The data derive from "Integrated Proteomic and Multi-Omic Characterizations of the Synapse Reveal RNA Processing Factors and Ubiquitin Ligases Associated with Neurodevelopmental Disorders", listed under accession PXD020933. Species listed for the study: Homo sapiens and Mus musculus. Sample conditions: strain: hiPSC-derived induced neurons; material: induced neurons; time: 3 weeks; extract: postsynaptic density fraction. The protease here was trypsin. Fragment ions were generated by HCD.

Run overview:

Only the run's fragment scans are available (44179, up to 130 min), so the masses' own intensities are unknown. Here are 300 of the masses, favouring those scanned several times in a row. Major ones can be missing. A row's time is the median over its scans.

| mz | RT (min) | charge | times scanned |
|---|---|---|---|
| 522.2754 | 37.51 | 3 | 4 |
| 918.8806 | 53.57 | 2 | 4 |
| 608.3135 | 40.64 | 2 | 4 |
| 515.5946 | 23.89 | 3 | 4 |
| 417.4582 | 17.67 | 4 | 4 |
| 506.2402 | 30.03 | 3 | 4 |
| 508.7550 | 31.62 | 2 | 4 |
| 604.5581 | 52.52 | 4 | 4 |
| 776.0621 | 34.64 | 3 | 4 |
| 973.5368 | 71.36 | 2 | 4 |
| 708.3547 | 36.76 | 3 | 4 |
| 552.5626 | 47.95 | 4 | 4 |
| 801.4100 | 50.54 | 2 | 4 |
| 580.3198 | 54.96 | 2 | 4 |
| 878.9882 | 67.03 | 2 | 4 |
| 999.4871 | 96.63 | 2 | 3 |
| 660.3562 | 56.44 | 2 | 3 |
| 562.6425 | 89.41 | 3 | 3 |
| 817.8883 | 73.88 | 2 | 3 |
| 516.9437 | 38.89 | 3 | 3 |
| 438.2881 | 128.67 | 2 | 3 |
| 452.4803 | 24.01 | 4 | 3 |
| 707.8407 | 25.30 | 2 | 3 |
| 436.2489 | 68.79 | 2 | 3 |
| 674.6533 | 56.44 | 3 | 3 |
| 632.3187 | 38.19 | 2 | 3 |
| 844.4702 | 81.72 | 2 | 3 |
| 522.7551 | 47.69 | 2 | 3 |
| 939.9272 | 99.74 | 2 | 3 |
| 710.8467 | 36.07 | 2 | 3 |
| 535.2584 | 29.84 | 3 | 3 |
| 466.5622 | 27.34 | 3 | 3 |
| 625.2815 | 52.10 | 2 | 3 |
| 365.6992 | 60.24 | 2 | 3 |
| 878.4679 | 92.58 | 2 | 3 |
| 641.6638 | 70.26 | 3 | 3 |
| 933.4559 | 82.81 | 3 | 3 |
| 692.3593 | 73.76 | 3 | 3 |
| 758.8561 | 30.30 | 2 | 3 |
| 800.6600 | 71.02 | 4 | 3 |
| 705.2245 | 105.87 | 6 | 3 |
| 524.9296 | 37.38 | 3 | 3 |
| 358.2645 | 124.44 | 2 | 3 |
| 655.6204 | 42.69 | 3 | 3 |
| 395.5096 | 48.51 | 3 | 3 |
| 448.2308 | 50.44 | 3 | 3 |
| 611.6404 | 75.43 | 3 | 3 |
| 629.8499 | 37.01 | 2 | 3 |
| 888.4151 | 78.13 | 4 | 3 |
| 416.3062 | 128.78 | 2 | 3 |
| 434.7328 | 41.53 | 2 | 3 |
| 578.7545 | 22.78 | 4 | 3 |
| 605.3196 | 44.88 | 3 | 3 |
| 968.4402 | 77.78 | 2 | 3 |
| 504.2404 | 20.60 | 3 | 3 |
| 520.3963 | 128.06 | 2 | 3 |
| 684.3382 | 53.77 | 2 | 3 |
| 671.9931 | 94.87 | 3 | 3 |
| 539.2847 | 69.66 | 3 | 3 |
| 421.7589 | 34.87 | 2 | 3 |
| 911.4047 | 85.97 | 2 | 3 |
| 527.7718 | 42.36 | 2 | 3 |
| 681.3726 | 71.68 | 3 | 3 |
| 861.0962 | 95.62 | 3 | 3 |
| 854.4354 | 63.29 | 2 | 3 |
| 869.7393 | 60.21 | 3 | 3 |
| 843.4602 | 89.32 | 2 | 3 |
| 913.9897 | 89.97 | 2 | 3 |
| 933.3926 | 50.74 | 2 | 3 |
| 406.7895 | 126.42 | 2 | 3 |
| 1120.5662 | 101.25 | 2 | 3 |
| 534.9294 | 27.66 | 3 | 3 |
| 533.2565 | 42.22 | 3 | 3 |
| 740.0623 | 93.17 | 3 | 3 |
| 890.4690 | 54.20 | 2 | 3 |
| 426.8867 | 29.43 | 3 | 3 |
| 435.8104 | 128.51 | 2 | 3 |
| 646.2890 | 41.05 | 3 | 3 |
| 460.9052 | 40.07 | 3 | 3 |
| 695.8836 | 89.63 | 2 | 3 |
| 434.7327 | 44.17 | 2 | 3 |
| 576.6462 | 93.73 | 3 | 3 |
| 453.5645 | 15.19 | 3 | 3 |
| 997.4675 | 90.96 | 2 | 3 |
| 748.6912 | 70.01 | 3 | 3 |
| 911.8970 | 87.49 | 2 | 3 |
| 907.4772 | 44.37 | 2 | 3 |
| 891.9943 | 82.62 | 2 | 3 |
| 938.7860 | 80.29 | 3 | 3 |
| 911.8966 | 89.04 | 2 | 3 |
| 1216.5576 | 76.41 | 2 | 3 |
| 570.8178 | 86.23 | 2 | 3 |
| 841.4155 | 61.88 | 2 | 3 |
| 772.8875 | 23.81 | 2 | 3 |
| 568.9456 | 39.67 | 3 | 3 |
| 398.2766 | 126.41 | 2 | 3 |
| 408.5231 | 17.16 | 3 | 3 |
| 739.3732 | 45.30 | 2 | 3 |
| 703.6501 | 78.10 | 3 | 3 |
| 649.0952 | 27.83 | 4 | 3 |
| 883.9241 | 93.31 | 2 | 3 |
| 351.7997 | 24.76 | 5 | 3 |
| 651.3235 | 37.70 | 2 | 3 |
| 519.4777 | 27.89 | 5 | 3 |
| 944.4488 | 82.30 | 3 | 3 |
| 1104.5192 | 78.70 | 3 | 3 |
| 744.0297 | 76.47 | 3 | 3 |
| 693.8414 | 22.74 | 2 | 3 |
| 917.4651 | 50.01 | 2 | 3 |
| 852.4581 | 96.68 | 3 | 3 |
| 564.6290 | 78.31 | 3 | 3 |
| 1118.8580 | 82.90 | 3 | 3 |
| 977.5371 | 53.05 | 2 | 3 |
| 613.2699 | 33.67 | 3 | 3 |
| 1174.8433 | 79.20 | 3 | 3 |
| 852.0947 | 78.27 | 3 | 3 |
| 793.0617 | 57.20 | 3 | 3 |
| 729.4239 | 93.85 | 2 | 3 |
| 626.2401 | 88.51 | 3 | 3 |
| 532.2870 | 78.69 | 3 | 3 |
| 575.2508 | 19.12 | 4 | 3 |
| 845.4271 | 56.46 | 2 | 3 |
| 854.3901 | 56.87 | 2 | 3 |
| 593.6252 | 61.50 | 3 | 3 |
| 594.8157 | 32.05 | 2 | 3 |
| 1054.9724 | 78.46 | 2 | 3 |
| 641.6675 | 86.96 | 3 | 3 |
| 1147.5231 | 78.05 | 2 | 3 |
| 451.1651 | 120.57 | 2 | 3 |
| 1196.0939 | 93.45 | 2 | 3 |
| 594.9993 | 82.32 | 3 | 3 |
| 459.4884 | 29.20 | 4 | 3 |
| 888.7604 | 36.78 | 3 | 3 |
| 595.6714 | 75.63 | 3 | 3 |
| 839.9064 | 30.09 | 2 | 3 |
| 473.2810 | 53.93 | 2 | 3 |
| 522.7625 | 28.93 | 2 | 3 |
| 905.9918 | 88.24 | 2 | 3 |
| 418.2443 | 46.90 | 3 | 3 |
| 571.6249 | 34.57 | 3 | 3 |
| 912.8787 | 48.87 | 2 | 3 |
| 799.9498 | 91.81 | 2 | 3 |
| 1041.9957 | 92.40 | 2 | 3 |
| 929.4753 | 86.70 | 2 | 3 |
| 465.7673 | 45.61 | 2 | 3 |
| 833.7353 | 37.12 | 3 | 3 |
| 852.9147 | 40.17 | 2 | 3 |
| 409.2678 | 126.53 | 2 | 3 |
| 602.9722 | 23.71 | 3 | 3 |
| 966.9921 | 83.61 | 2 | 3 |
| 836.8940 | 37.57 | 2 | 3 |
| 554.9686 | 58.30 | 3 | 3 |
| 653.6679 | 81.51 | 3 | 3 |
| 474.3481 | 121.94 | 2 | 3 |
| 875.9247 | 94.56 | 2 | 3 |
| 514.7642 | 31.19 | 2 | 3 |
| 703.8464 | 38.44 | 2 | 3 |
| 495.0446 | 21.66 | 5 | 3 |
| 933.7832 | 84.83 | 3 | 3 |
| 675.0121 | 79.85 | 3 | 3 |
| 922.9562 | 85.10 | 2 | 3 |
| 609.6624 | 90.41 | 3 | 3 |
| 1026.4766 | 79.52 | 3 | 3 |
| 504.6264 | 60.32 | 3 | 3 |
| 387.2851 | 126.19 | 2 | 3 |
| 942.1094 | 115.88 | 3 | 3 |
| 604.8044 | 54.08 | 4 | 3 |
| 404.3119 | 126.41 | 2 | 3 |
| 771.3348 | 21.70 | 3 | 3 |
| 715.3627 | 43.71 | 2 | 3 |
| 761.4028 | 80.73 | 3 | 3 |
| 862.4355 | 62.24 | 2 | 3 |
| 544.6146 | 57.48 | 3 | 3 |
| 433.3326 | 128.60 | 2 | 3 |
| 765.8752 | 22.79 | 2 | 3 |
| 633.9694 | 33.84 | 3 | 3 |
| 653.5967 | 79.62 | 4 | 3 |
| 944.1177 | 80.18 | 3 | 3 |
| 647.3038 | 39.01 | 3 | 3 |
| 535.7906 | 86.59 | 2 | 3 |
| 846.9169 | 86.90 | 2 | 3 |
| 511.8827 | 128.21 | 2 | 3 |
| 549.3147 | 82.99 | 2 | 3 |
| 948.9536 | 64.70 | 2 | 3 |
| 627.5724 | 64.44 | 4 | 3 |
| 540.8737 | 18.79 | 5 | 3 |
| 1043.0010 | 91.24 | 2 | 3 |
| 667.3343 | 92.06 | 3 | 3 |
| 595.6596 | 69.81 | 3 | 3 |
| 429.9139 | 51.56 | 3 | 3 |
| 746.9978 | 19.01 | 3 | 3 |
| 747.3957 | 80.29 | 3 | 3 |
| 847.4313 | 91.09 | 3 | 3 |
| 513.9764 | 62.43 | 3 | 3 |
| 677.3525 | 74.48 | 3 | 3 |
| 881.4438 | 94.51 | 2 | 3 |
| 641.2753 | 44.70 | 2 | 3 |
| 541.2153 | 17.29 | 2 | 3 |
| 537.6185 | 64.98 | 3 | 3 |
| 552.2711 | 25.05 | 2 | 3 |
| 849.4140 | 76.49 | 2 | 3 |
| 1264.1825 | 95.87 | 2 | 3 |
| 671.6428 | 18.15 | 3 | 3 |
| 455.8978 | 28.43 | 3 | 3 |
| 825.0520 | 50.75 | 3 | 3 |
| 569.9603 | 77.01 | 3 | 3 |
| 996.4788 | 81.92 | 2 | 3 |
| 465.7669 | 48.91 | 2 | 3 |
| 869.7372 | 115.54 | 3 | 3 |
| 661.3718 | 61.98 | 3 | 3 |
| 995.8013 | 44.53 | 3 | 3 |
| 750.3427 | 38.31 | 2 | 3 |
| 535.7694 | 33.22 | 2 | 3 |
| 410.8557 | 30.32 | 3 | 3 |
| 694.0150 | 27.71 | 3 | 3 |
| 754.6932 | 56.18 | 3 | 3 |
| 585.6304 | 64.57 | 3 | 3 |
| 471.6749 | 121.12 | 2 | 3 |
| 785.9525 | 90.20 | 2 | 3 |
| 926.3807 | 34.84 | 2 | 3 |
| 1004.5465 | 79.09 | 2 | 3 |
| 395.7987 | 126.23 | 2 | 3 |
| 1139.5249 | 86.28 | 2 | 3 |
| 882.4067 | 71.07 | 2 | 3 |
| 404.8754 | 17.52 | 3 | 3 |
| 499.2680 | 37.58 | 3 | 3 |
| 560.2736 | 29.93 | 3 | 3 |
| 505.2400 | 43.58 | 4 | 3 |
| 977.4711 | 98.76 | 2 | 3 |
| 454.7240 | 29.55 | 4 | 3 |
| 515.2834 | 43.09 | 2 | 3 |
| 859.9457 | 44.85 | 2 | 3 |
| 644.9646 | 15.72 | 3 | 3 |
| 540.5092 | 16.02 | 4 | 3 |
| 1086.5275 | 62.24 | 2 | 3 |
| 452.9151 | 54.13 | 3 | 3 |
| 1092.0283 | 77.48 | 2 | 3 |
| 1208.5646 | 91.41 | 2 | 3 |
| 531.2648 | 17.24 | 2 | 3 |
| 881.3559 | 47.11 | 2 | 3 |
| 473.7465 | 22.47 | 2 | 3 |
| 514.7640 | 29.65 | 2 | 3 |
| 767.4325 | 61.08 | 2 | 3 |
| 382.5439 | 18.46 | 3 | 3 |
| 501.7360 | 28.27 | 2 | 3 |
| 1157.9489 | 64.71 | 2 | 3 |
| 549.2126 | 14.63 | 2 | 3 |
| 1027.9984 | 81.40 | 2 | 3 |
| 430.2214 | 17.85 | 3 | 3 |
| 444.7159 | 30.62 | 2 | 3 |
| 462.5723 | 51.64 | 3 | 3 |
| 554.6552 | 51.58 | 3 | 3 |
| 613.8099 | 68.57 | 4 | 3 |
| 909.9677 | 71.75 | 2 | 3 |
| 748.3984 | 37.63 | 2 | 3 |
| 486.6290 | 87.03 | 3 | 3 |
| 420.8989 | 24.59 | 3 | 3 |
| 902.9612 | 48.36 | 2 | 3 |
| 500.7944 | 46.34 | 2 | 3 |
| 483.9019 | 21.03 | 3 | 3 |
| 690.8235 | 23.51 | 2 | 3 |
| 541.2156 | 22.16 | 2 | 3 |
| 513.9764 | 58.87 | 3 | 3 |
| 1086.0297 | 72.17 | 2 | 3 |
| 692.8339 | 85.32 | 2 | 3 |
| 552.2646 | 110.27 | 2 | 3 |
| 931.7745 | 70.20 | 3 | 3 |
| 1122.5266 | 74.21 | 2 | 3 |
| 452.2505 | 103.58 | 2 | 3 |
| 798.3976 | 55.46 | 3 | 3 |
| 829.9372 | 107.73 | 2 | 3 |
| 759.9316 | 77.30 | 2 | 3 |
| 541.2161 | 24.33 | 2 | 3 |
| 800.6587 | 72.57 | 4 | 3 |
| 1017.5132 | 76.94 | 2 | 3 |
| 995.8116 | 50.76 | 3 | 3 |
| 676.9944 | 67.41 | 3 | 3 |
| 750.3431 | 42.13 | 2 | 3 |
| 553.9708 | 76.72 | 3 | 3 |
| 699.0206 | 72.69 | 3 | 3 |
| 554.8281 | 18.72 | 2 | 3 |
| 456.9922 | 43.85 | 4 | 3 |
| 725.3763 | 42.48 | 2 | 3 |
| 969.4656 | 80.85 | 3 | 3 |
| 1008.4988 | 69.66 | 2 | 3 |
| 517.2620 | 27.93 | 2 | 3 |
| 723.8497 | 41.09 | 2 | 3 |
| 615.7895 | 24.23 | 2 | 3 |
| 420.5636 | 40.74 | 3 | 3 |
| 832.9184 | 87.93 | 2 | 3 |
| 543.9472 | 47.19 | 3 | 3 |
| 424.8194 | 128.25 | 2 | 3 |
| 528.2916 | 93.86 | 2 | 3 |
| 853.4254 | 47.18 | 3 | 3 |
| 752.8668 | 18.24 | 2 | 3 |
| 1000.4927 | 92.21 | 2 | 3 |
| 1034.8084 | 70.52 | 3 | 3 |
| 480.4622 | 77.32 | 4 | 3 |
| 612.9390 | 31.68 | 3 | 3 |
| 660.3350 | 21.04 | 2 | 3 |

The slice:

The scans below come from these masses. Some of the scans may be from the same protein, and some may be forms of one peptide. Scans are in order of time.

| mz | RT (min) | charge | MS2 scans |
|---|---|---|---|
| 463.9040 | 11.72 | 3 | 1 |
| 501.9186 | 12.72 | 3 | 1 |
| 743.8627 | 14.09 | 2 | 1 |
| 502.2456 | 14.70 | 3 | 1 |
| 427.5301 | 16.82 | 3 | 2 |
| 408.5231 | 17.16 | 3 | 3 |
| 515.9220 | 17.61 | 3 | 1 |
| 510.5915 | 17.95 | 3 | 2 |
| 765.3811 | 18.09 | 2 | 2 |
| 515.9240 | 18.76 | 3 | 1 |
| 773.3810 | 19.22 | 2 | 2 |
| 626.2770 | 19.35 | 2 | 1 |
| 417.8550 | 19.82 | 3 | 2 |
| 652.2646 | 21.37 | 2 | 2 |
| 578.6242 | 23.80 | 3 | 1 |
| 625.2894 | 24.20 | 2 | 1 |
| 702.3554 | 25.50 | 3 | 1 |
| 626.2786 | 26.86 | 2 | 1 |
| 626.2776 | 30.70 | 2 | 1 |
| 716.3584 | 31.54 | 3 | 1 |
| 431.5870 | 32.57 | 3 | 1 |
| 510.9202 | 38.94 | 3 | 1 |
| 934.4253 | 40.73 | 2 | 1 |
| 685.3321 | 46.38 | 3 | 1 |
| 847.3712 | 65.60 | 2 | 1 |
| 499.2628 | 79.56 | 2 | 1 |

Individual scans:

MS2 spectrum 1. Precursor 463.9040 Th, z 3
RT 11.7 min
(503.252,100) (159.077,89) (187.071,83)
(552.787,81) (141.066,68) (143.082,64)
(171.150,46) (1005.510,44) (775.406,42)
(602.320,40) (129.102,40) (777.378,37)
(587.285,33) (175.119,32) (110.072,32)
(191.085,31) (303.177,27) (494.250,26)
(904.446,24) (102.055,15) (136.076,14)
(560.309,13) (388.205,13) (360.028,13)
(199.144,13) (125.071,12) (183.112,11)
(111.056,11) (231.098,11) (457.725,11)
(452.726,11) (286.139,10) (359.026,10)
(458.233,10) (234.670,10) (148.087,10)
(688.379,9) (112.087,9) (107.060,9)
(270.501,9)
Call: GEVVTESQKEQR
Confidence: 0.99
Runners-up: -
Fragment annotation: 175.119 -> y1, 303.177 -> y2, 560.309 -> y4, 688.379 -> y5, 775.406 -> y6, 388.205 -> y6++, 904.446 -> y7, 452.726 -> y7++, 1005.510 -> y8, 503.252 -> y8++, 552.787 -> y9++, 602.320 -> y10++, 187.071 -> b2, 286.139 -> b3, 494.250 -> y8-H2O++, 159.077 -> a2, 458.233 -> precursor-NH3+++, 171.150 -> internal-VV-CO, 199.144 -> internal-VV, 231.098 -> internal-TE, 102.055 -> immonium E, 112.087 -> immonium R-NH3

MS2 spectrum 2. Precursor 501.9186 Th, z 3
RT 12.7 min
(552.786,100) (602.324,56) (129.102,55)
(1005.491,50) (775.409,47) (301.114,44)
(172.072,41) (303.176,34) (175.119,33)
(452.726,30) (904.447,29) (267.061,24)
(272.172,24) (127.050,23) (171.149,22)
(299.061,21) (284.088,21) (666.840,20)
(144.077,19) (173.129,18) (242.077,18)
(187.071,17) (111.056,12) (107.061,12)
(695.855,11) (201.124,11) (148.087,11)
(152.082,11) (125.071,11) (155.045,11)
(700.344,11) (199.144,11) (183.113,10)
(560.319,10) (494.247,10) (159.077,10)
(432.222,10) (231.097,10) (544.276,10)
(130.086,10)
Relative to scan 1, the neutral mass is about 114.04 Da heavier. Shared peaks include scan 1's y2, y4, y6, y7, y7++, y8, y9++ and y10++. Moved by the same mass: that scan's b2 to 301.114 (b3 here).
Call: NGEVVTESQKEQR
Confidence: 0.99
Runners-up: -
Fragment annotation: 175.119 -> y1, 303.176 -> y2, 432.222 -> y3, 560.319 -> y4, 775.409 -> y6, 904.447 -> y7, 452.726 -> y7++, 1005.491 -> y8, 552.786 -> y9++, 602.324 -> y10++, 666.840 -> y11++, 172.072 -> b2, 301.114 -> b3, 494.247 -> y8-H2O++, 544.276 -> y9-NH3++, 155.045 -> b2-NH3, 284.088 -> b3-NH3, 144.077 -> a2, 159.077 -> internal-GE-CO, 171.149 -> internal-VV-CO, 173.129 -> internal-VT-CO, 183.113 -> internal-VT-H2O, 187.071 -> internal-GE, 199.144 -> internal-VV, 201.124 -> internal-VT, 231.097 -> internal-TE

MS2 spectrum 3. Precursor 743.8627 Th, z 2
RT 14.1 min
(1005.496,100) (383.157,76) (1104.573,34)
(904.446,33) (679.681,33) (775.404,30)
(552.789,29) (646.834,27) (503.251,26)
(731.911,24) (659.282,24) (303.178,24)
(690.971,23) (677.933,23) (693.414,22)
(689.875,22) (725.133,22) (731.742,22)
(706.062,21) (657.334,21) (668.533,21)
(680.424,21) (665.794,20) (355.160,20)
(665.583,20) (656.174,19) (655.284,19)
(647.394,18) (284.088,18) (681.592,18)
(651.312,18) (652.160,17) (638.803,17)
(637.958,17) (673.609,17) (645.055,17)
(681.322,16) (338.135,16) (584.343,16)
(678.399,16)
Against scan 2, this peptide measures about 17.02 Da lighter. Shared peaks include that scan's y2, y6, y7, y8 and y9++. Moved by the same mass: that scan's b3 to 284.088.
Call: N(-17.03)GEVVTESQKEQR
Confidence: 0.70
Runners-up: other (0.30)
Fragment annotation: 303.178 -> y2, 775.404 -> y6, 904.446 -> y7, 1005.496 -> y8, 503.251 -> y8++, 1104.573 -> y9, 552.789 -> y9++, 284.088 -> b3, 383.157 -> b4, 355.160 -> a4

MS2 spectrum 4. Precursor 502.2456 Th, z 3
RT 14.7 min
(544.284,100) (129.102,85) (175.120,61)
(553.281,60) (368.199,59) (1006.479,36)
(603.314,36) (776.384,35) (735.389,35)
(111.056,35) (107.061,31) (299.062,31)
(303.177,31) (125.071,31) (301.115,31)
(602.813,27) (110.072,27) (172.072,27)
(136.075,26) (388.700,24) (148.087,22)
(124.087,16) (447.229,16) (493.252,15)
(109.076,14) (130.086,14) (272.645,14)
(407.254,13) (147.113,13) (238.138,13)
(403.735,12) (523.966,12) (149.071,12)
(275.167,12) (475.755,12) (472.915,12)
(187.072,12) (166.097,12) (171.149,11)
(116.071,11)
Against scan 2, this peptide measures about 0.98 Da heavier. Recurring here: that scan's b2, b3, y1 and y2. Shifted by that mass, divided by the ion's charge: scan 2's y6 to 776.384, y8 to 1006.479, y9++ to 553.281, y10++ to 602.813.
Call: NGEVVTESQ(+0.98)KEQR
Confidence: 0.85
Runners-up: NGEVVTESQKEQ(+0.98)R (0.10)
These differ only in where the modification sits.
Fragment annotation (first sequence): 175.120 -> y1, 303.177 -> y2, 776.384 -> y6, 388.700 -> y6++, 1006.479 -> y8, 553.281 -> y9++, 602.813 -> y10++, 172.072 -> b2, 301.115 -> b3, 603.314 -> y10++ M+1

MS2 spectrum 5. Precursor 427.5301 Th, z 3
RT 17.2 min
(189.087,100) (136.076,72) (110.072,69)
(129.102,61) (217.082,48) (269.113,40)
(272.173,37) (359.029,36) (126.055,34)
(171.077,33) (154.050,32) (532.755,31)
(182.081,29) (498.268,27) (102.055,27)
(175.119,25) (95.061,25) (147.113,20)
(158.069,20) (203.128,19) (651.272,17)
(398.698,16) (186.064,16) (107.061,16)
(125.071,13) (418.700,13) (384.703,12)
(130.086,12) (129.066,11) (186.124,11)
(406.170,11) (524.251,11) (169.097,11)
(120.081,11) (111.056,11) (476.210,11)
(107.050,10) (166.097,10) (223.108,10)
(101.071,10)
Call: SELDK(+57.02)SSAHSY
Confidence: 0.70
Runners-up: other (0.30)
Fragment annotation: 182.081 -> y1, 269.113 -> y2, 406.170 -> y3, 651.272 -> y6, 418.700 -> y7++, 476.210 -> y8++, 532.755 -> y9++, 217.082 -> b2, 189.087 -> a2, 102.055 -> immonium E, 110.072 -> immonium H, 136.076 -> immonium Y

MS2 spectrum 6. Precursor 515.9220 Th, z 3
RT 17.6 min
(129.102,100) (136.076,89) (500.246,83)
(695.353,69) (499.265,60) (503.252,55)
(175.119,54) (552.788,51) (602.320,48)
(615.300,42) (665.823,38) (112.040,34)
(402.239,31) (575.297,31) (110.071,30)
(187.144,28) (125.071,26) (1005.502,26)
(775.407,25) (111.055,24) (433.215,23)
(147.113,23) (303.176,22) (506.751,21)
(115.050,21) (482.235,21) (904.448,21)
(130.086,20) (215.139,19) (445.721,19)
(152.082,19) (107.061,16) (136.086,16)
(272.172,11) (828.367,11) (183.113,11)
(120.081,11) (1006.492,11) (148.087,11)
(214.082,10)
Compared with scan 2, this peptide measures about 42.01 Da heavier. The peaks in common include scan 2's y1, y2, y6, y7, y8, y9++ and y10++. Shifted by that mass: that scan's b2 to 214.082.
Call: (+42.01)-NGEVVTESQKEQR
Confidence: 0.75
Runners-up: other (0.25)
Fragment annotation: 175.119 -> y1, 303.176 -> y2, 775.407 -> y6, 904.448 -> y7, 1005.502 -> y8, 503.252 -> y8++, 552.788 -> y9++, 602.320 -> y10++, 695.353 -> y12++, 214.082 -> b2

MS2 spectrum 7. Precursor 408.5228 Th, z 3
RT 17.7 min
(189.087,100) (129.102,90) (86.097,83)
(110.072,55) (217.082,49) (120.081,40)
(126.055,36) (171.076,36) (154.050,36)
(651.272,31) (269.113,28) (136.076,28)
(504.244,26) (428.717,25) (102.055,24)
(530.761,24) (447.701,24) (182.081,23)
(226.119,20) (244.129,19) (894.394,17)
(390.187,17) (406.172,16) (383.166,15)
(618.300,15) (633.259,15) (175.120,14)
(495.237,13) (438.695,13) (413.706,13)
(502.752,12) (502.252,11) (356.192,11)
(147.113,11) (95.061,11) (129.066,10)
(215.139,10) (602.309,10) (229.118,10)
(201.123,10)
Call: SELDKSSAHSY
Confidence: 0.99
Runners-up: -
Fragment annotation: 182.081 -> y1, 269.113 -> y2, 406.172 -> y3, 651.272 -> y6, 390.187 -> y7++, 894.394 -> y8, 447.701 -> y8++, 504.244 -> y9++, 217.082 -> b2, 633.259 -> y6-H2O, 438.695 -> y8-H2O++, 495.237 -> y9-H2O++, 189.087 -> a2, 201.123 -> internal-LD-CO, 229.118 -> internal-LD, 244.129 -> internal-DK, 383.166 -> internal-SSAH, 86.097 -> immonium L/I, 102.055 -> immonium E, 110.072 -> immonium H, 136.076 -> immonium Y

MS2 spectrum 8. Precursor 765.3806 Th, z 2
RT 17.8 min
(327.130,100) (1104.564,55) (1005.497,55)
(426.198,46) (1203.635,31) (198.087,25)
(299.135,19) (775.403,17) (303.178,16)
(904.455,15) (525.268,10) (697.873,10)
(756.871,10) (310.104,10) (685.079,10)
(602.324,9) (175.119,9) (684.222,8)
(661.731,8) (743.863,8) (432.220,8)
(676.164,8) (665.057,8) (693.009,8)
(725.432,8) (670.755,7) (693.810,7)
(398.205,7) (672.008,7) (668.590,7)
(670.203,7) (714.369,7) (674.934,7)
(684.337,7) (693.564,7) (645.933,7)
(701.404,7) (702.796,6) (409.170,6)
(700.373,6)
Relative to scan 2, the neutral mass is about 26.01 Da heavier. Shared peaks include that scan's y1, y2, y3, y6, y7, y8 and y10++. Moved by the same mass: scan 2's b2 to 198.087, b3 to 327.130.
Call: (+26.02)-NGEVVTESQKEQR
Confidence: 0.85
Runners-up: other (0.15)
Fragment annotation: 175.119 -> y1, 303.178 -> y2, 432.220 -> y3, 775.403 -> y6, 904.455 -> y7, 1005.497 -> y8, 1104.564 -> y9, 1203.635 -> y10, 602.324 -> y10++, 198.087 -> b2, 327.130 -> b3, 426.198 -> b4, 525.268 -> b5, 310.104 -> b3-NH3, 409.170 -> b4-NH3, 299.135 -> a3, 398.205 -> a4, 756.871 -> precursor-NH3++

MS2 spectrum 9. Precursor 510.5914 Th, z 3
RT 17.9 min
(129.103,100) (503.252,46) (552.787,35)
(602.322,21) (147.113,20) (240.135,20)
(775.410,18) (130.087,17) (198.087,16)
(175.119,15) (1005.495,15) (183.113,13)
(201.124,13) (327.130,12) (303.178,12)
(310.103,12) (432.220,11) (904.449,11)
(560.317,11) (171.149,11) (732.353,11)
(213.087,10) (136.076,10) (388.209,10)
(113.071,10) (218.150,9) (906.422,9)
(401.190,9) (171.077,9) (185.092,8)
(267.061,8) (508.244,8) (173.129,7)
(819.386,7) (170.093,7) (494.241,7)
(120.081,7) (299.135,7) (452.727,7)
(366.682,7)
The same neutral mass as scan 8, in a different charge state and at about the same time. Recurring here: scan 8's b3, y1, y2, y3, y6, y7, y8 and y10++.
Call: (+26.02)-NGEVVTESQKEQR
Confidence: 0.85
Runners-up: other (0.15)
Fragment annotation: 175.119 -> y1, 303.178 -> y2, 432.220 -> y3, 560.317 -> y4, 775.410 -> y6, 388.209 -> y6++, 904.449 -> y7, 452.727 -> y7++, 1005.495 -> y8, 503.252 -> y8++, 552.787 -> y9++, 602.322 -> y10++, 198.087 -> b2, 327.130 -> b3, 494.241 -> y8-H2O++, 310.103 -> b3-NH3, 508.244 -> b5-NH3, 113.071 -> a1, 170.093 -> a2, 299.135 -> a3, 173.129 -> internal-VT-CO, 183.113 -> internal-VT-H2O, 201.124 -> internal-VT

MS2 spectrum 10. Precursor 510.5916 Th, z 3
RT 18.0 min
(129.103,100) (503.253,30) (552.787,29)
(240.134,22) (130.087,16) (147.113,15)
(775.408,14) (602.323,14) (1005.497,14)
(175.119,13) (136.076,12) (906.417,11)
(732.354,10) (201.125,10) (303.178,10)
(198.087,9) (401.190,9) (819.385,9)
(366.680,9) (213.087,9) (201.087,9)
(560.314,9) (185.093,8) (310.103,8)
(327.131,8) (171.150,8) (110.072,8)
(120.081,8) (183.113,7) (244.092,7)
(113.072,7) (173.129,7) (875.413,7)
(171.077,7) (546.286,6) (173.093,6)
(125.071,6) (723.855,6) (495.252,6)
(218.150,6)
Same precursor as scan 9 and at about the same time. The peaks in common include that scan's y1, y2, y4, y6, y8, y8++, y9++ and y10++.
Call: (+26.02)-NGEVVTESQKEQR
Confidence: 0.85
Runners-up: other (0.15)
Fragment annotation: 175.119 -> y1, 303.178 -> y2, 560.314 -> y4, 775.408 -> y6, 1005.497 -> y8, 503.253 -> y8++, 552.787 -> y9++, 602.323 -> y10++, 198.087 -> b2, 327.131 -> b3, 310.103 -> b3-NH3, 113.072 -> a1

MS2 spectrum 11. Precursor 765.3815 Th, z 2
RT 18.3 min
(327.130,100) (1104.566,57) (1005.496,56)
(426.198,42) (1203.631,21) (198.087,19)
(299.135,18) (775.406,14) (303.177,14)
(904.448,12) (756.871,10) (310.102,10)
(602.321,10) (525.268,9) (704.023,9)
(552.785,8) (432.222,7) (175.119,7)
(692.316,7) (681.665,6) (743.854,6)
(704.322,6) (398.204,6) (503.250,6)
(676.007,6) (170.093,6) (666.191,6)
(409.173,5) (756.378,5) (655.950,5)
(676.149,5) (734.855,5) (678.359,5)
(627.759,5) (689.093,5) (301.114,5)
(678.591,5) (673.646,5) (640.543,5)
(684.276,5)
The same precursor as scan 8. The peaks in common include that scan's y2, y3, y6, y7, y8, y9, y10 and y10++.
Call: (+26.02)-NGEVVTESQKEQR
Confidence: 0.85
Runners-up: other (0.15)
Fragment annotation: 175.119 -> y1, 303.177 -> y2, 432.222 -> y3, 775.406 -> y6, 904.448 -> y7, 1005.496 -> y8, 503.250 -> y8++, 1104.566 -> y9, 552.785 -> y9++, 1203.631 -> y10, 602.321 -> y10++, 198.087 -> b2, 327.130 -> b3, 426.198 -> b4, 525.268 -> b5, 310.102 -> b3-NH3, 409.173 -> b4-NH3, 170.093 -> a2, 299.135 -> a3, 398.204 -> a4, 756.378 -> precursor-H2O++, 756.871 -> precursor-NH3++

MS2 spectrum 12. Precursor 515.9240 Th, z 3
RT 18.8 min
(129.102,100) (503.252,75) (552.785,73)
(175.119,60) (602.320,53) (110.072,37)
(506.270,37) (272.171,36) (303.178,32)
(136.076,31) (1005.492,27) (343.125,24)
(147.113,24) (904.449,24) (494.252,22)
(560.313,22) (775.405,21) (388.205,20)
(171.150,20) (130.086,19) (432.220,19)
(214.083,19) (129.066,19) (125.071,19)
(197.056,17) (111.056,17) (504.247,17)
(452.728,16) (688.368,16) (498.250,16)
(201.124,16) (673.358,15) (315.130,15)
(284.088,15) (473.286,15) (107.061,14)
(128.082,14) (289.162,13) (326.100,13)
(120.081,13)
Against scan 2, the neutral mass is about 42.02 Da heavier. The peaks in common include scan 2's y3, y4, y6, y7, y7++, y8, y9++ and y10++. Shifted by that mass: scan 2's b2 to 214.083, b3 to 343.125.
Call: (+42.01)-NGEVVTESQKEQR
Confidence: 0.75
Runners-up: other (0.25)
Fragment annotation: 175.119 -> y1, 303.178 -> y2, 432.220 -> y3, 560.313 -> y4, 688.368 -> y5, 775.405 -> y6, 388.205 -> y6++, 904.449 -> y7, 452.728 -> y7++, 1005.492 -> y8, 503.252 -> y8++, 552.785 -> y9++, 602.320 -> y10++, 214.083 -> b2, 343.125 -> b3, 494.252 -> y8-H2O++, 197.056 -> b2-NH3, 326.100 -> b3-NH3, 129.066 -> a1, 315.130 -> a3, 201.124 -> internal-VT

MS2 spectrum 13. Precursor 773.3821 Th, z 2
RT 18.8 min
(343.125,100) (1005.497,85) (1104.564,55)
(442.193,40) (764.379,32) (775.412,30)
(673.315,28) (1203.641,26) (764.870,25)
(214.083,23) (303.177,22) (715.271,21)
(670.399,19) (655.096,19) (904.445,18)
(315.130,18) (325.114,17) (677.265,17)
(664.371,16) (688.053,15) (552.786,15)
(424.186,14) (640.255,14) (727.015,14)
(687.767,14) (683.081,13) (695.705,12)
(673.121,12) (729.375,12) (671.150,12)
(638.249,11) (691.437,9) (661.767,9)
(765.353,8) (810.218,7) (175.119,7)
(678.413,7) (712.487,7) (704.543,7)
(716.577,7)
Against scan 2, the neutral mass is about 42.02 Da heavier. The peaks in common include scan 2's y1, y2, y6, y7, y8 and y9++. Shifted by that mass: scan 2's b2 to 214.083, b3 to 343.125.
Call: (+42.01)-NGEVVTESQKEQR
Confidence: 0.85
Runners-up: other (0.15)
Fragment annotation: 175.119 -> y1, 303.177 -> y2, 775.412 -> y6, 904.445 -> y7, 1005.497 -> y8, 1104.564 -> y9, 552.786 -> y9++, 1203.641 -> y10, 214.083 -> b2, 343.125 -> b3, 442.193 -> b4, 325.114 -> b3-H2O, 424.186 -> b4-H2O, 315.130 -> a3, 764.379 -> precursor-H2O++, 764.870 -> precursor-NH3++

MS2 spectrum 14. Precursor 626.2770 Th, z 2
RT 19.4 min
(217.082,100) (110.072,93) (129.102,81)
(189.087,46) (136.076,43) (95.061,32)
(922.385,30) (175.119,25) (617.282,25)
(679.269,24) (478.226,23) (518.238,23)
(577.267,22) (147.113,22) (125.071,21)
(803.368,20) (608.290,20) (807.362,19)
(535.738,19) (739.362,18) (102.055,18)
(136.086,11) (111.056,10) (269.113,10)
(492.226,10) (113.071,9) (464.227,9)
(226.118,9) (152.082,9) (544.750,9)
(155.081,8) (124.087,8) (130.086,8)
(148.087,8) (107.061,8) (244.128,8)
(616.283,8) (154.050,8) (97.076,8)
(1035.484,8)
Call: SELDKS(+27.99)SAHSY
Confidence: 0.40
Runners-up: SELDKSS(+27.99)AHSY (0.40); other (0.20)
These differ only in where the modification sits.
Fragment annotation (first sequence): 269.113 -> y2, 679.269 -> y6, 807.362 -> y7, 922.385 -> y8, 1035.484 -> y9, 518.238 -> y9++, 217.082 -> b2, 492.226 -> b9++, 535.738 -> b10++, 189.087 -> a2, 244.128 -> internal-DK, 102.055 -> immonium E, 110.072 -> immonium H, 136.076 -> immonium Y

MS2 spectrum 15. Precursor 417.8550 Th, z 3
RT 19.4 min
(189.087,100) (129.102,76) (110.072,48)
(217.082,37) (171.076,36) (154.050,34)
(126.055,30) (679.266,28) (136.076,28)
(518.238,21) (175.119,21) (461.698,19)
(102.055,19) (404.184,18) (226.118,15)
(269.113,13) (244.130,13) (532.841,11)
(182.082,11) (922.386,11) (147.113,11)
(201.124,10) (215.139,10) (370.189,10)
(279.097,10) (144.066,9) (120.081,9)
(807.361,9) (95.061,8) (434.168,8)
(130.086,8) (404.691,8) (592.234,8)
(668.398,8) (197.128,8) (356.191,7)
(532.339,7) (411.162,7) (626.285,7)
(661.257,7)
Against scan 7, this peptide measures about 28.00 Da heavier. Shared peaks include scan 7's b2 and y1. Shifted by that mass, divided by the ion's charge: that scan's y3 to 434.168, y6 to 679.266, y7++ to 404.184, y8 to 922.386, y8++ to 461.698.
Call: SELDKSSAHS(+27.99)Y
Confidence: 0.60
Runners-up: SELDKSS(+27.99)AHSY (0.20); other (0.20)
These differ only in where the modification sits.
Fragment annotation (first sequence): 182.082 -> y1, 434.168 -> y3, 592.234 -> y5, 679.266 -> y6, 807.361 -> y7, 404.184 -> y7++, 922.386 -> y8, 461.698 -> y8++, 518.238 -> y9++, 217.082 -> b2, 279.097 -> y2-H2O, 661.257 -> y6-H2O, 189.087 -> a2, 244.130 -> internal-DK, 411.162 -> internal-SAHS(+27.99), 102.055 -> immonium E, 110.072 -> immonium H, 136.076 -> immonium Y

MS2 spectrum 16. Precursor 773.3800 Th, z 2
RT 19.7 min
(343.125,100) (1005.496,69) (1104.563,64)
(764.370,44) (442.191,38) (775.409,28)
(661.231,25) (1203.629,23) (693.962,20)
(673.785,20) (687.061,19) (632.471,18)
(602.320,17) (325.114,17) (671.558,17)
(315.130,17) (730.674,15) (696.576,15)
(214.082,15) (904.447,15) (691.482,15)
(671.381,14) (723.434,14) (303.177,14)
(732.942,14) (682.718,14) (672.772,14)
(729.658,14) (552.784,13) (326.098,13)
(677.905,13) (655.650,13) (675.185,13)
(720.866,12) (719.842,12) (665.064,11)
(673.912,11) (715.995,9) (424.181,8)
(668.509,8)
The same precursor as scan 13. Shared peaks include that scan's b4, y2, y6, y7, y8, y9, y9++ and y10.
Call: (+42.01)-NGEVVTESQKEQR
Confidence: 0.85
Runners-up: other (0.15)
Fragment annotation: 303.177 -> y2, 775.409 -> y6, 904.447 -> y7, 1005.496 -> y8, 1104.563 -> y9, 552.784 -> y9++, 1203.629 -> y10, 602.320 -> y10++, 214.082 -> b2, 343.125 -> b3, 442.191 -> b4, 325.114 -> b3-H2O, 326.098 -> b3-NH3, 424.181 -> b4-H2O, 315.130 -> a3, 764.370 -> precursor-H2O++

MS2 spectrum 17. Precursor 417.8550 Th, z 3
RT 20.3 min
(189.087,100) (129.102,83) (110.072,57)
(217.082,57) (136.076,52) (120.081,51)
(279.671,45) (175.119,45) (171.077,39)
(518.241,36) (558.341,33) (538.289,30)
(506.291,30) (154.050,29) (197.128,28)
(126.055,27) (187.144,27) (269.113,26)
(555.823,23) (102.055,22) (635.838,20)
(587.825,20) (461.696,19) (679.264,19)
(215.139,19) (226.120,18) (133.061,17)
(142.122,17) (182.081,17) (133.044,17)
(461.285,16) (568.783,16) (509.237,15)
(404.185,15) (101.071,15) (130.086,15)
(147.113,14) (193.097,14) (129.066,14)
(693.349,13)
Call: SELDKS(+27.99)SAHSY
Confidence: 0.40
Runners-up: SELDKSS(+27.99)AHSY (0.40); other (0.20)
These differ only in where the modification sits.
Fragment annotation (first sequence): 182.081 -> y1, 269.113 -> y2, 679.264 -> y6, 404.185 -> y7++, 461.696 -> y8++, 518.241 -> y9++, 217.082 -> b2, 509.237 -> y9-H2O++, 189.087 -> a2, 102.055 -> immonium E, 110.072 -> immonium H, 136.076 -> immonium Y

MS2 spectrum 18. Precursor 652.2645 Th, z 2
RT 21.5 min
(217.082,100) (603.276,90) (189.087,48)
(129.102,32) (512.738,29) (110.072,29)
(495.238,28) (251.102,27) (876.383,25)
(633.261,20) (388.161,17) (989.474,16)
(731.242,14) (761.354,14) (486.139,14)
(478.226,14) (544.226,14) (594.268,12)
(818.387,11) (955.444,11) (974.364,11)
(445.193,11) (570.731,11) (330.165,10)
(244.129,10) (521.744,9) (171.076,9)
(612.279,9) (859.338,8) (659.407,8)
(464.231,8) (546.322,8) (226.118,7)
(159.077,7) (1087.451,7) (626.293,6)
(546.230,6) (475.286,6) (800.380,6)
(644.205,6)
Compared with scan 7, the neutral mass is about 79.97 Da heavier. Recurring here: that scan's b2. Shifted by that mass, divided by the ion's charge: that scan's y3 to 486.139, y6 to 731.242, y8 to 974.364, y9++ to 544.226.
Call: SELDKSSAHS(+79.97)Y
Confidence: 0.99
Runners-up: -
Fragment annotation: 486.139 -> y3, 644.205 -> y5, 731.242 -> y6, 859.338 -> y7, 974.364 -> y8, 1087.451 -> y9, 544.226 -> y9++, 217.082 -> b2, 330.165 -> b3, 445.193 -> b4, 818.387 -> b8, 955.444 -> b9, 478.226 -> b9++, 251.102 -> y2-H3PO4, 388.161 -> y3-H3PO4, 546.230 -> y5-H3PO4, 633.261 -> y6-H3PO4, 761.354 -> y7-H3PO4, 876.383 -> y8-H3PO4, 989.474 -> y9-H3PO4, 495.238 -> y9-H3PO4++, 800.380 -> b8-H2O, 512.738 -> b10-H3PO4++, 189.087 -> a2, 603.276 -> precursor-H3PO4++, 159.077 -> internal-SA, 244.129 -> internal-DK, 110.072 -> immonium H

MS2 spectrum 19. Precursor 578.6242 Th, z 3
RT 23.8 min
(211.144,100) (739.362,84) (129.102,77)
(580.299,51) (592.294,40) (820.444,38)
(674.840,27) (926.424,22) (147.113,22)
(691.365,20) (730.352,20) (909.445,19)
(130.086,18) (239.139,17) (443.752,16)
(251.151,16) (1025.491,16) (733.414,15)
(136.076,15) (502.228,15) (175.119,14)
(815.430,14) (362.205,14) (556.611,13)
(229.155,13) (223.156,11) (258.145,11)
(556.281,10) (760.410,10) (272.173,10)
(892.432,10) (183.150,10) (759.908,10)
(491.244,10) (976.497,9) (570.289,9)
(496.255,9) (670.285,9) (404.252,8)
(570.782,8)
Call: (+43.01)-TIETRNGEVVTESQK
Confidence: 0.85
Runners-up: other (0.15)
Fragment annotation: 147.113 -> y1, 362.205 -> y3, 491.244 -> y4, 592.294 -> y5, 691.365 -> y6, 976.497 -> y9, 258.145 -> b2, 730.352 -> b13++, 129.102 -> y1-H2O, 130.086 -> y1-NH3, 926.424 -> b8-H2O, 1025.491 -> b9-H2O

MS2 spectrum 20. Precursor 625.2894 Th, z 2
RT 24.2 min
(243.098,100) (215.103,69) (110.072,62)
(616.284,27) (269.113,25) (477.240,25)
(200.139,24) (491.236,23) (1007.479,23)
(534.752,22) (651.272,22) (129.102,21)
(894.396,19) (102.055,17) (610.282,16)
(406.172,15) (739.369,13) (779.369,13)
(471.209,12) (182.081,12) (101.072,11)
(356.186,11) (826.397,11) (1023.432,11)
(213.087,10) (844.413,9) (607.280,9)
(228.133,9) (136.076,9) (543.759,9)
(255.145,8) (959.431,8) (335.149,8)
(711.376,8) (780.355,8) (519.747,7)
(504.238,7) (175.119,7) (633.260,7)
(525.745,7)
Relative to scan 7, the neutral mass is about 26.02 Da heavier. Recurring here: scan 7's y1, y2, y3, y6, y8 and y9++. Moved by the same mass: scan 7's b2 to 243.098.
Call: (+26.02)-SELDKSSAHSY
Confidence: 0.80
Runners-up: other (0.20)
Fragment annotation: 182.081 -> y1, 269.113 -> y2, 406.172 -> y3, 651.272 -> y6, 779.369 -> y7, 894.396 -> y8, 1007.479 -> y9, 504.238 -> y9++, 243.098 -> b2, 356.186 -> b3, 471.209 -> b4, 844.413 -> b8, 491.236 -> b9++, 534.752 -> b10++, 633.260 -> y6-H2O, 826.397 -> b8-H2O, 525.745 -> b10-H2O++, 215.103 -> a2, 616.284 -> precursor-H2O++, 102.055 -> immonium E, 110.072 -> immonium H, 136.076 -> immonium Y

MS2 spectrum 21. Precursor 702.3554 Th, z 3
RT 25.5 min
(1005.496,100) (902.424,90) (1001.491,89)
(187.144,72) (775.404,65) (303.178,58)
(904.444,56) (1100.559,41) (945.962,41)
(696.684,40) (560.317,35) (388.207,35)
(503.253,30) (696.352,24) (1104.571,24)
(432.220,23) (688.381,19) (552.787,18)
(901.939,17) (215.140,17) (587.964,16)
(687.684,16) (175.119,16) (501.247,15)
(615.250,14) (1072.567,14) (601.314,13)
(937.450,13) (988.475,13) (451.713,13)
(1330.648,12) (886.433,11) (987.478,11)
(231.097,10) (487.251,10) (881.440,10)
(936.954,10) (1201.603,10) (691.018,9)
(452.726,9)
Relative to scan 2, this peptide measures about 601.31 Da heavier. The peaks in common include that scan's y2, y3, y4, y6, y7, y7++, y8 and y9++. Moved by the same mass: scan 2's b3 to 902.424 (b8 here).
Call: TIETRN(+0.98)GEVVTESQKEQR
Confidence: 0.90
Runners-up: -
Fragment annotation: 175.119 -> y1, 303.178 -> y2, 432.220 -> y3, 560.317 -> y4, 688.381 -> y5, 775.404 -> y6, 388.207 -> y6++, 904.444 -> y7, 452.726 -> y7++, 1005.496 -> y8, 503.253 -> y8++, 1104.571 -> y9, 552.787 -> y9++, 881.440 -> y15++, 587.964 -> y15+++, 945.962 -> y16++, 215.140 -> b2, 902.424 -> b8, 451.713 -> b8++, 1001.491 -> b9, 501.247 -> b9++, 1100.559 -> b10, 1201.603 -> b11, 601.314 -> b11++, 1330.648 -> b12, 901.939 -> b16++, 886.433 -> y7-H2O, 987.478 -> y8-H2O, 988.475 -> y8-NH3, 936.954 -> y16-H2O++, 937.450 -> y16-NH3++, 187.144 -> a2, 1072.567 -> a10, 696.352 -> precursor-H2O+++, 696.684 -> precursor-NH3+++, 231.097 -> internal-ET

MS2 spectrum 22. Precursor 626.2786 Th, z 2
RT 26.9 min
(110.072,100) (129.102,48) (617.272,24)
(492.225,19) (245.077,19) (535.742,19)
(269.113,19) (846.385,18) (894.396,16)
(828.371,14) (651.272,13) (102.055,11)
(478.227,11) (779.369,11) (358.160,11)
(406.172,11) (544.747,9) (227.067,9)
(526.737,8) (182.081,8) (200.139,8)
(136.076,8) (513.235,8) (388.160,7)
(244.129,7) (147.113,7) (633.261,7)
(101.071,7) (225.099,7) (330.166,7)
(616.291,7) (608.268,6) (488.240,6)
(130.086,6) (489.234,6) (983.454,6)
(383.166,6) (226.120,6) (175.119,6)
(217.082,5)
Against scan 7, the neutral mass is about 28.00 Da heavier. Recurring here: scan 7's y1, y2, y3, y6 and y8. Moved by the same mass: that scan's b2 to 245.077.
Call: (+27.99)-SELDKSSAHSY
Confidence: 0.75
Runners-up: S(+27.99)ELDKSSAHSY (0.15)
These differ only in where the modification sits.
Fragment annotation (first sequence): 182.081 -> y1, 269.113 -> y2, 406.172 -> y3, 651.272 -> y6, 779.369 -> y7, 894.396 -> y8, 245.077 -> b2, 358.160 -> b3, 846.385 -> b8, 492.225 -> b9++, 535.742 -> b10++, 388.160 -> y3-H2O, 633.261 -> y6-H2O, 227.067 -> b2-H2O, 828.371 -> b8-H2O, 526.737 -> b10-H2O++, 217.082 -> a2, 330.166 -> a3, 617.272 -> precursor-H2O++, 225.099 -> internal-HS, 244.129 -> internal-DK, 383.166 -> internal-SSAH, 102.055 -> immonium E, 110.072 -> immonium H, 136.076 -> immonium Y

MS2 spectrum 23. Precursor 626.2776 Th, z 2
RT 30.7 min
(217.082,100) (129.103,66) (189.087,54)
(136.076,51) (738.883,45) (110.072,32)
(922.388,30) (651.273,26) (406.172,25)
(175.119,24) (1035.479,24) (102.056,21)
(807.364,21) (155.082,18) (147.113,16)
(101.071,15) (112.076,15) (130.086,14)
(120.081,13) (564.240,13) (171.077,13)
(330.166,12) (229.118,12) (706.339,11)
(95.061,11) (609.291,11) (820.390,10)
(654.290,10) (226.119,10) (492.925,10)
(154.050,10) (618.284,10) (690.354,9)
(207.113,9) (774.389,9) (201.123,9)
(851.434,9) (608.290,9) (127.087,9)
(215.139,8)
Compared with scan 7, the neutral mass is about 27.99 Da heavier. The peaks in common include that scan's b2, y3 and y6. Shifted by that mass: that scan's y8 to 922.388.
Call: SELDK(+27.99)SSAHSY
Confidence: 0.90
Runners-up: -
Fragment annotation: 406.172 -> y3, 564.240 -> y5, 651.273 -> y6, 807.364 -> y7, 922.388 -> y8, 1035.479 -> y9, 217.082 -> b2, 330.166 -> b3, 189.087 -> a2, 201.123 -> internal-LD-CO, 229.118 -> internal-LD, 102.056 -> immonium E, 110.072 -> immonium H, 136.076 -> immonium Y

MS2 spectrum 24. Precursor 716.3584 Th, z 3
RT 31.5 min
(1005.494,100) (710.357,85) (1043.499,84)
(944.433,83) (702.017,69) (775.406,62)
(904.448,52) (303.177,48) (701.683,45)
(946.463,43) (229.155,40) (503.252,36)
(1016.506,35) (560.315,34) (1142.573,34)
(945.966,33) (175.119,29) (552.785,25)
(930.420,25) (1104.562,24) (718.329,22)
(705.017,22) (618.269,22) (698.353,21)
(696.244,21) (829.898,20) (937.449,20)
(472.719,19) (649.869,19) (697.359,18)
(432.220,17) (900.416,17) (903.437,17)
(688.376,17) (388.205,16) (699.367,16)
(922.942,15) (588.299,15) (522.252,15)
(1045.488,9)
Against scan 19, the neutral mass is about 413.20 Da heavier. Shifted by that mass: scan 19's y1 to 560.315 (y4 here), y3 to 775.406 (y6 here), y4 to 904.448 (y7 here), y5 to 1005.494 (y8 here), y6 to 1104.562 (y9 here).
Call: (+43.01)-TIETRNGEVVTESQKEQR
Confidence: 0.85
Runners-up: other (0.15)
Fragment annotation: 175.119 -> y1, 303.177 -> y2, 432.220 -> y3, 560.315 -> y4, 688.376 -> y5, 775.406 -> y6, 388.205 -> y6++, 904.448 -> y7, 1005.494 -> y8, 503.252 -> y8++, 1104.562 -> y9, 552.785 -> y9++, 944.433 -> b8, 472.719 -> b8++, 1043.499 -> b9, 522.252 -> b9++, 1142.573 -> b10, 922.942 -> b16++, 710.357 -> precursor-H2O+++

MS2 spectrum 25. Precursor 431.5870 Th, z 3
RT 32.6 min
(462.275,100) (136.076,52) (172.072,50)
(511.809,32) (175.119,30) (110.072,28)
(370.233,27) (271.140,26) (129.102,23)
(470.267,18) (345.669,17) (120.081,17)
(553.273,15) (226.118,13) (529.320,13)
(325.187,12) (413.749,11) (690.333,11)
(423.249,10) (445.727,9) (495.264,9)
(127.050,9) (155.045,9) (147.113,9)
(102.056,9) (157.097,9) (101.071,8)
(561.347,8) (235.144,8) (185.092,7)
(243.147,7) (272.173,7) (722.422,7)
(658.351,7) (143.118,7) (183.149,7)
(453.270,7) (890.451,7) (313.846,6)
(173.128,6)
Call: GNVVPSPLPTRR
Confidence: 0.99
Runners-up: -
Fragment annotation: 175.119 -> y1, 529.320 -> y4, 370.233 -> y6++, 413.749 -> y7++, 462.275 -> y8++, 511.809 -> y9++, 561.347 -> y10++, 172.072 -> b2, 271.140 -> b3, 453.270 -> y8-H2O++, 155.045 -> b2-NH3, 243.147 -> a3, 157.097 -> internal-PS-CO, 185.092 -> internal-PS

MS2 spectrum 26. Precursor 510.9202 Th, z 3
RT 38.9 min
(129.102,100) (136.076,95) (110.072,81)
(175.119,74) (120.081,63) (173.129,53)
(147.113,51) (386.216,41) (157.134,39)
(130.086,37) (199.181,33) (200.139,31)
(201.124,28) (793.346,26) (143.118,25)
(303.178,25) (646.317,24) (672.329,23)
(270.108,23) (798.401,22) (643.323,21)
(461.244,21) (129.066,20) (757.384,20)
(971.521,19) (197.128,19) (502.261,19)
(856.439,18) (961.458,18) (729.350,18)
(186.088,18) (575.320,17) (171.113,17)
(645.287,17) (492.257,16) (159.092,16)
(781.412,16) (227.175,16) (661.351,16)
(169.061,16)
Call: MGAYHTIELEPNR
Confidence: 0.40
Runners-up: other (0.60)
Fragment annotation: 175.119 -> y1, 386.216 -> y3, 757.384 -> y6, 971.521 -> y8, 110.072 -> immonium H, 136.076 -> immonium Y

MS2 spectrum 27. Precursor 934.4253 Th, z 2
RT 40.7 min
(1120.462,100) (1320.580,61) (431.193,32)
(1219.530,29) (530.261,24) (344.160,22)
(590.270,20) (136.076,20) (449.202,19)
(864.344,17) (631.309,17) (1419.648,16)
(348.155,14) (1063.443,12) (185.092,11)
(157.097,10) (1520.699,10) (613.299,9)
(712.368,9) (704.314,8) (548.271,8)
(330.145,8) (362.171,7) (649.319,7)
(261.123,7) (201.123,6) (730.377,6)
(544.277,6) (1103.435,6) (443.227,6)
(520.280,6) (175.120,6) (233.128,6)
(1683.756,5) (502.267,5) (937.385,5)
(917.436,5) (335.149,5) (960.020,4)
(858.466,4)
Call: SPYTVTVGQAC(+57.02)NPSAC(+57.02)R
Confidence: 0.99
Runners-up: -
Fragment annotation: 175.120 -> y1, 335.149 -> y2, 590.270 -> y5, 704.314 -> y6, 864.344 -> y7, 1063.443 -> y9, 1120.462 -> y10, 1219.530 -> y11, 1320.580 -> y12, 1419.648 -> y13, 1520.699 -> y14, 1683.756 -> y15, 185.092 -> b2, 348.155 -> b3, 449.202 -> b4, 548.271 -> b5, 649.319 -> b6, 1103.435 -> y10-NH3, 330.145 -> b3-H2O, 431.193 -> b4-H2O, 530.261 -> b5-H2O, 631.309 -> b6-H2O, 730.377 -> b7-H2O, 157.097 -> a2, 520.280 -> a5, 201.123 -> internal-TV, 233.128 -> internal-PY-CO, 261.123 -> internal-PY, 344.160 -> internal-PYT-H2O, 362.171 -> internal-PYT, 136.076 -> immonium Y

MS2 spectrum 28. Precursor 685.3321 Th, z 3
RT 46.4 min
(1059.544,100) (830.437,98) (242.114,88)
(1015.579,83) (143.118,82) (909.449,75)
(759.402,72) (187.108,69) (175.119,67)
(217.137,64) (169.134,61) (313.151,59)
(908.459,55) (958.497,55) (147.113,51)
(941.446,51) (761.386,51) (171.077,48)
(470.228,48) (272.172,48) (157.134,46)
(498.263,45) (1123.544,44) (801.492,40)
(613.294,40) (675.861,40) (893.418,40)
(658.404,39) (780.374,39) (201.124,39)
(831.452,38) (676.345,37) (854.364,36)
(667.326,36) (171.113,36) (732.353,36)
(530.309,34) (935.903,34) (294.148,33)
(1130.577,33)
Call: GLPTVRPC(+57.02)NNYC(+57.02)LNVM(+15.99)K at M+2
Confidence: 0.45
Runners-up: GLPTVRPC(+57.02)N(+0.98)NYC(+57.02)LNVM(+15.99)K at M+1 (0.10); GLPTVRPC(+57.02)NN(+0.98)YC(+57.02)LNVM(+15.99)K at M+1 (0.10); other (0.35)
A deamidated peptide is hard to tell from a heavier isotope of the unmodified one.
Fragment annotation (first sequence): 147.113 -> y1, 294.148 -> y2, 780.374 -> y6, 941.446 -> y15++, 171.113 -> b2, 498.263 -> b9++, 909.449 -> y15-CH4SO++, 143.118 -> a2

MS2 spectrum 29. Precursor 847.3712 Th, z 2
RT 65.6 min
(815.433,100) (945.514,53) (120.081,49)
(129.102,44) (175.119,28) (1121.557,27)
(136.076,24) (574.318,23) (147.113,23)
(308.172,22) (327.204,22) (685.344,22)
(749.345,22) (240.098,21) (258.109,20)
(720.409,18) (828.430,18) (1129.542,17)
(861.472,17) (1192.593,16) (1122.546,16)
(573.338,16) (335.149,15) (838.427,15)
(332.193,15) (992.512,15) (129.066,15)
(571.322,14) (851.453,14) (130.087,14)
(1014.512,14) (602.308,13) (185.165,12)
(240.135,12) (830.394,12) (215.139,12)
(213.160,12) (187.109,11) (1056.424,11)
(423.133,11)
Call: EQFC(+57.02)DYMFQQAVK
Confidence: 0.99
Runners-up: -
Fragment annotation: 147.113 -> y1, 573.338 -> y5, 720.409 -> y6, 851.453 -> y7, 1014.512 -> y8, 1129.542 -> y9, 258.109 -> b2, 129.102 -> y1-H2O, 130.087 -> y1-NH3, 240.098 -> b2-H2O, 423.133 -> internal-FC(+57.02)D, 120.081 -> immonium F, 136.076 -> immonium Y

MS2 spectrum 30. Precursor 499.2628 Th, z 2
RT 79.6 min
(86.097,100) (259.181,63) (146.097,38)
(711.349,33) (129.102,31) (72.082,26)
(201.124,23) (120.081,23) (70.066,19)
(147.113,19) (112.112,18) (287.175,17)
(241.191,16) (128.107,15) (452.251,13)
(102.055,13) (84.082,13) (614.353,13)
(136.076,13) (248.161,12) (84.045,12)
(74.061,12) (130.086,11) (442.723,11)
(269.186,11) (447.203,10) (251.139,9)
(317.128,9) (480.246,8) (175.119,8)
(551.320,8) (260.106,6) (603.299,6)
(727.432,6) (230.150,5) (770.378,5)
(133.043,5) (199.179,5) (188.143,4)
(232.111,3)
Call: GTKC(+57.02)QLYK
Confidence: 0.85
Runners-up: other (0.15)
Fragment annotation: 147.113 -> y1, 551.320 -> y4, 711.349 -> y5, 287.175 -> b3, 447.203 -> b4, 129.102 -> y1-H2O, 130.086 -> y1-NH3, 259.181 -> a3, 230.150 -> internal-TK, 74.061 -> immonium T, 84.045 -> immonium Q-NH3, 84.082 -> immonium K-NH3, 86.097 -> immonium L/I, 133.043 -> immonium C(cam), 136.076 -> immonium Y

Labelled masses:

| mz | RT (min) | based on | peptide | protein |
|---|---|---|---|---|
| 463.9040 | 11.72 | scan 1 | GEVVTESQKEQR | PRPH |
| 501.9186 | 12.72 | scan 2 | NGEVVTESQKEQR | PRPH |
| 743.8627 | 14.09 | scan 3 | N(-17.03)GEVVTESQKEQR (uncertain) | PRPH, if the peptide is right |
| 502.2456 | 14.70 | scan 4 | NGEVVTESQ(+0.98)KEQR (site uncertain) | PRPH |
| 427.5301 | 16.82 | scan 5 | SELDK(+57.02)SSAHSY (uncertain) | PRPH, if the peptide is right |
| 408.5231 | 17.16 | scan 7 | SELDKSSAHSY | PRPH |
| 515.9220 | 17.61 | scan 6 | (+42.01)-NGEVVTESQKEQR (uncertain) | PRPH, if the peptide is right |
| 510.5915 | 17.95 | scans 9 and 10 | (+26.02)-NGEVVTESQKEQR | PRPH |
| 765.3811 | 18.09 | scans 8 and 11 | (+26.02)-NGEVVTESQKEQR | PRPH |
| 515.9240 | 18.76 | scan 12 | (+42.01)-NGEVVTESQKEQR (uncertain) | PRPH, if the peptide is right |
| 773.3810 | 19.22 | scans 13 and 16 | (+42.01)-NGEVVTESQKEQR | PRPH |
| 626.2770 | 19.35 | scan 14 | SELDKS(+27.99)SAHSY (site uncertain) | PRPH |
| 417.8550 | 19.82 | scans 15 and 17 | SELDKSSAHS(+27.99)Y (site uncertain) | PRPH |
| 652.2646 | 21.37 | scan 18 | SELDKSSAHS(+79.97)Y | PRPH |
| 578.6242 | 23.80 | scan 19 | (+43.01)-TIETRNGEVVTESQK | PRPH |
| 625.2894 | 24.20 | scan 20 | (+26.02)-SELDKSSAHSY (uncertain) | PRPH, if the peptide is right |
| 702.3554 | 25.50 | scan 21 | TIETRN(+0.98)GEVVTESQKEQR | PRPH |
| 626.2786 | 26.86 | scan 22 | (+27.99)-SELDKSSAHSY (site uncertain) | PRPH |
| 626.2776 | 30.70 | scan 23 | SELDK(+27.99)SSAHSY | PRPH |
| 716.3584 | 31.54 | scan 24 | (+43.01)-TIETRNGEVVTESQKEQR | PRPH |
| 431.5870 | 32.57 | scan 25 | GNVVPSPLPTRR | CARHSP1 |
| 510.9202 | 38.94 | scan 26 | MGAYHTIELEPNR (only a guess) | Pelo, if the peptide is right |
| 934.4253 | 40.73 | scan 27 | SPYTVTVGQAC(+57.02)NPSAC(+57.02)R | FLNA |
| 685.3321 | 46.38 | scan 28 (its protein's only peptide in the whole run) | GLPTVRPC(+57.02)NNYC(+57.02)LNVM(+15.99)K at M+2 (only a guess) | GPC6, if the peptide is right (rests on one peptide) |
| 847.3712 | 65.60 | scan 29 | EQFC(+57.02)DYMFQQAVK | Pelo |
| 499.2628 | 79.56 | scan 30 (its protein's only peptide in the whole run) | GTKC(+57.02)QLYK | Pbsn (rests on one peptide) |

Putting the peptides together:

- Scans 1, 2, 4, 7, 8, 9, 10, 11, 13, 14, 15, 16, 17, 18, 19, 21, 22, 23 and 24: 5 peptides of Peripherin (PRPH, P41219). These scans cover residues 442-470 of its 470 residues. Scans 3, 5, 6, 12 and 20 may belong here too.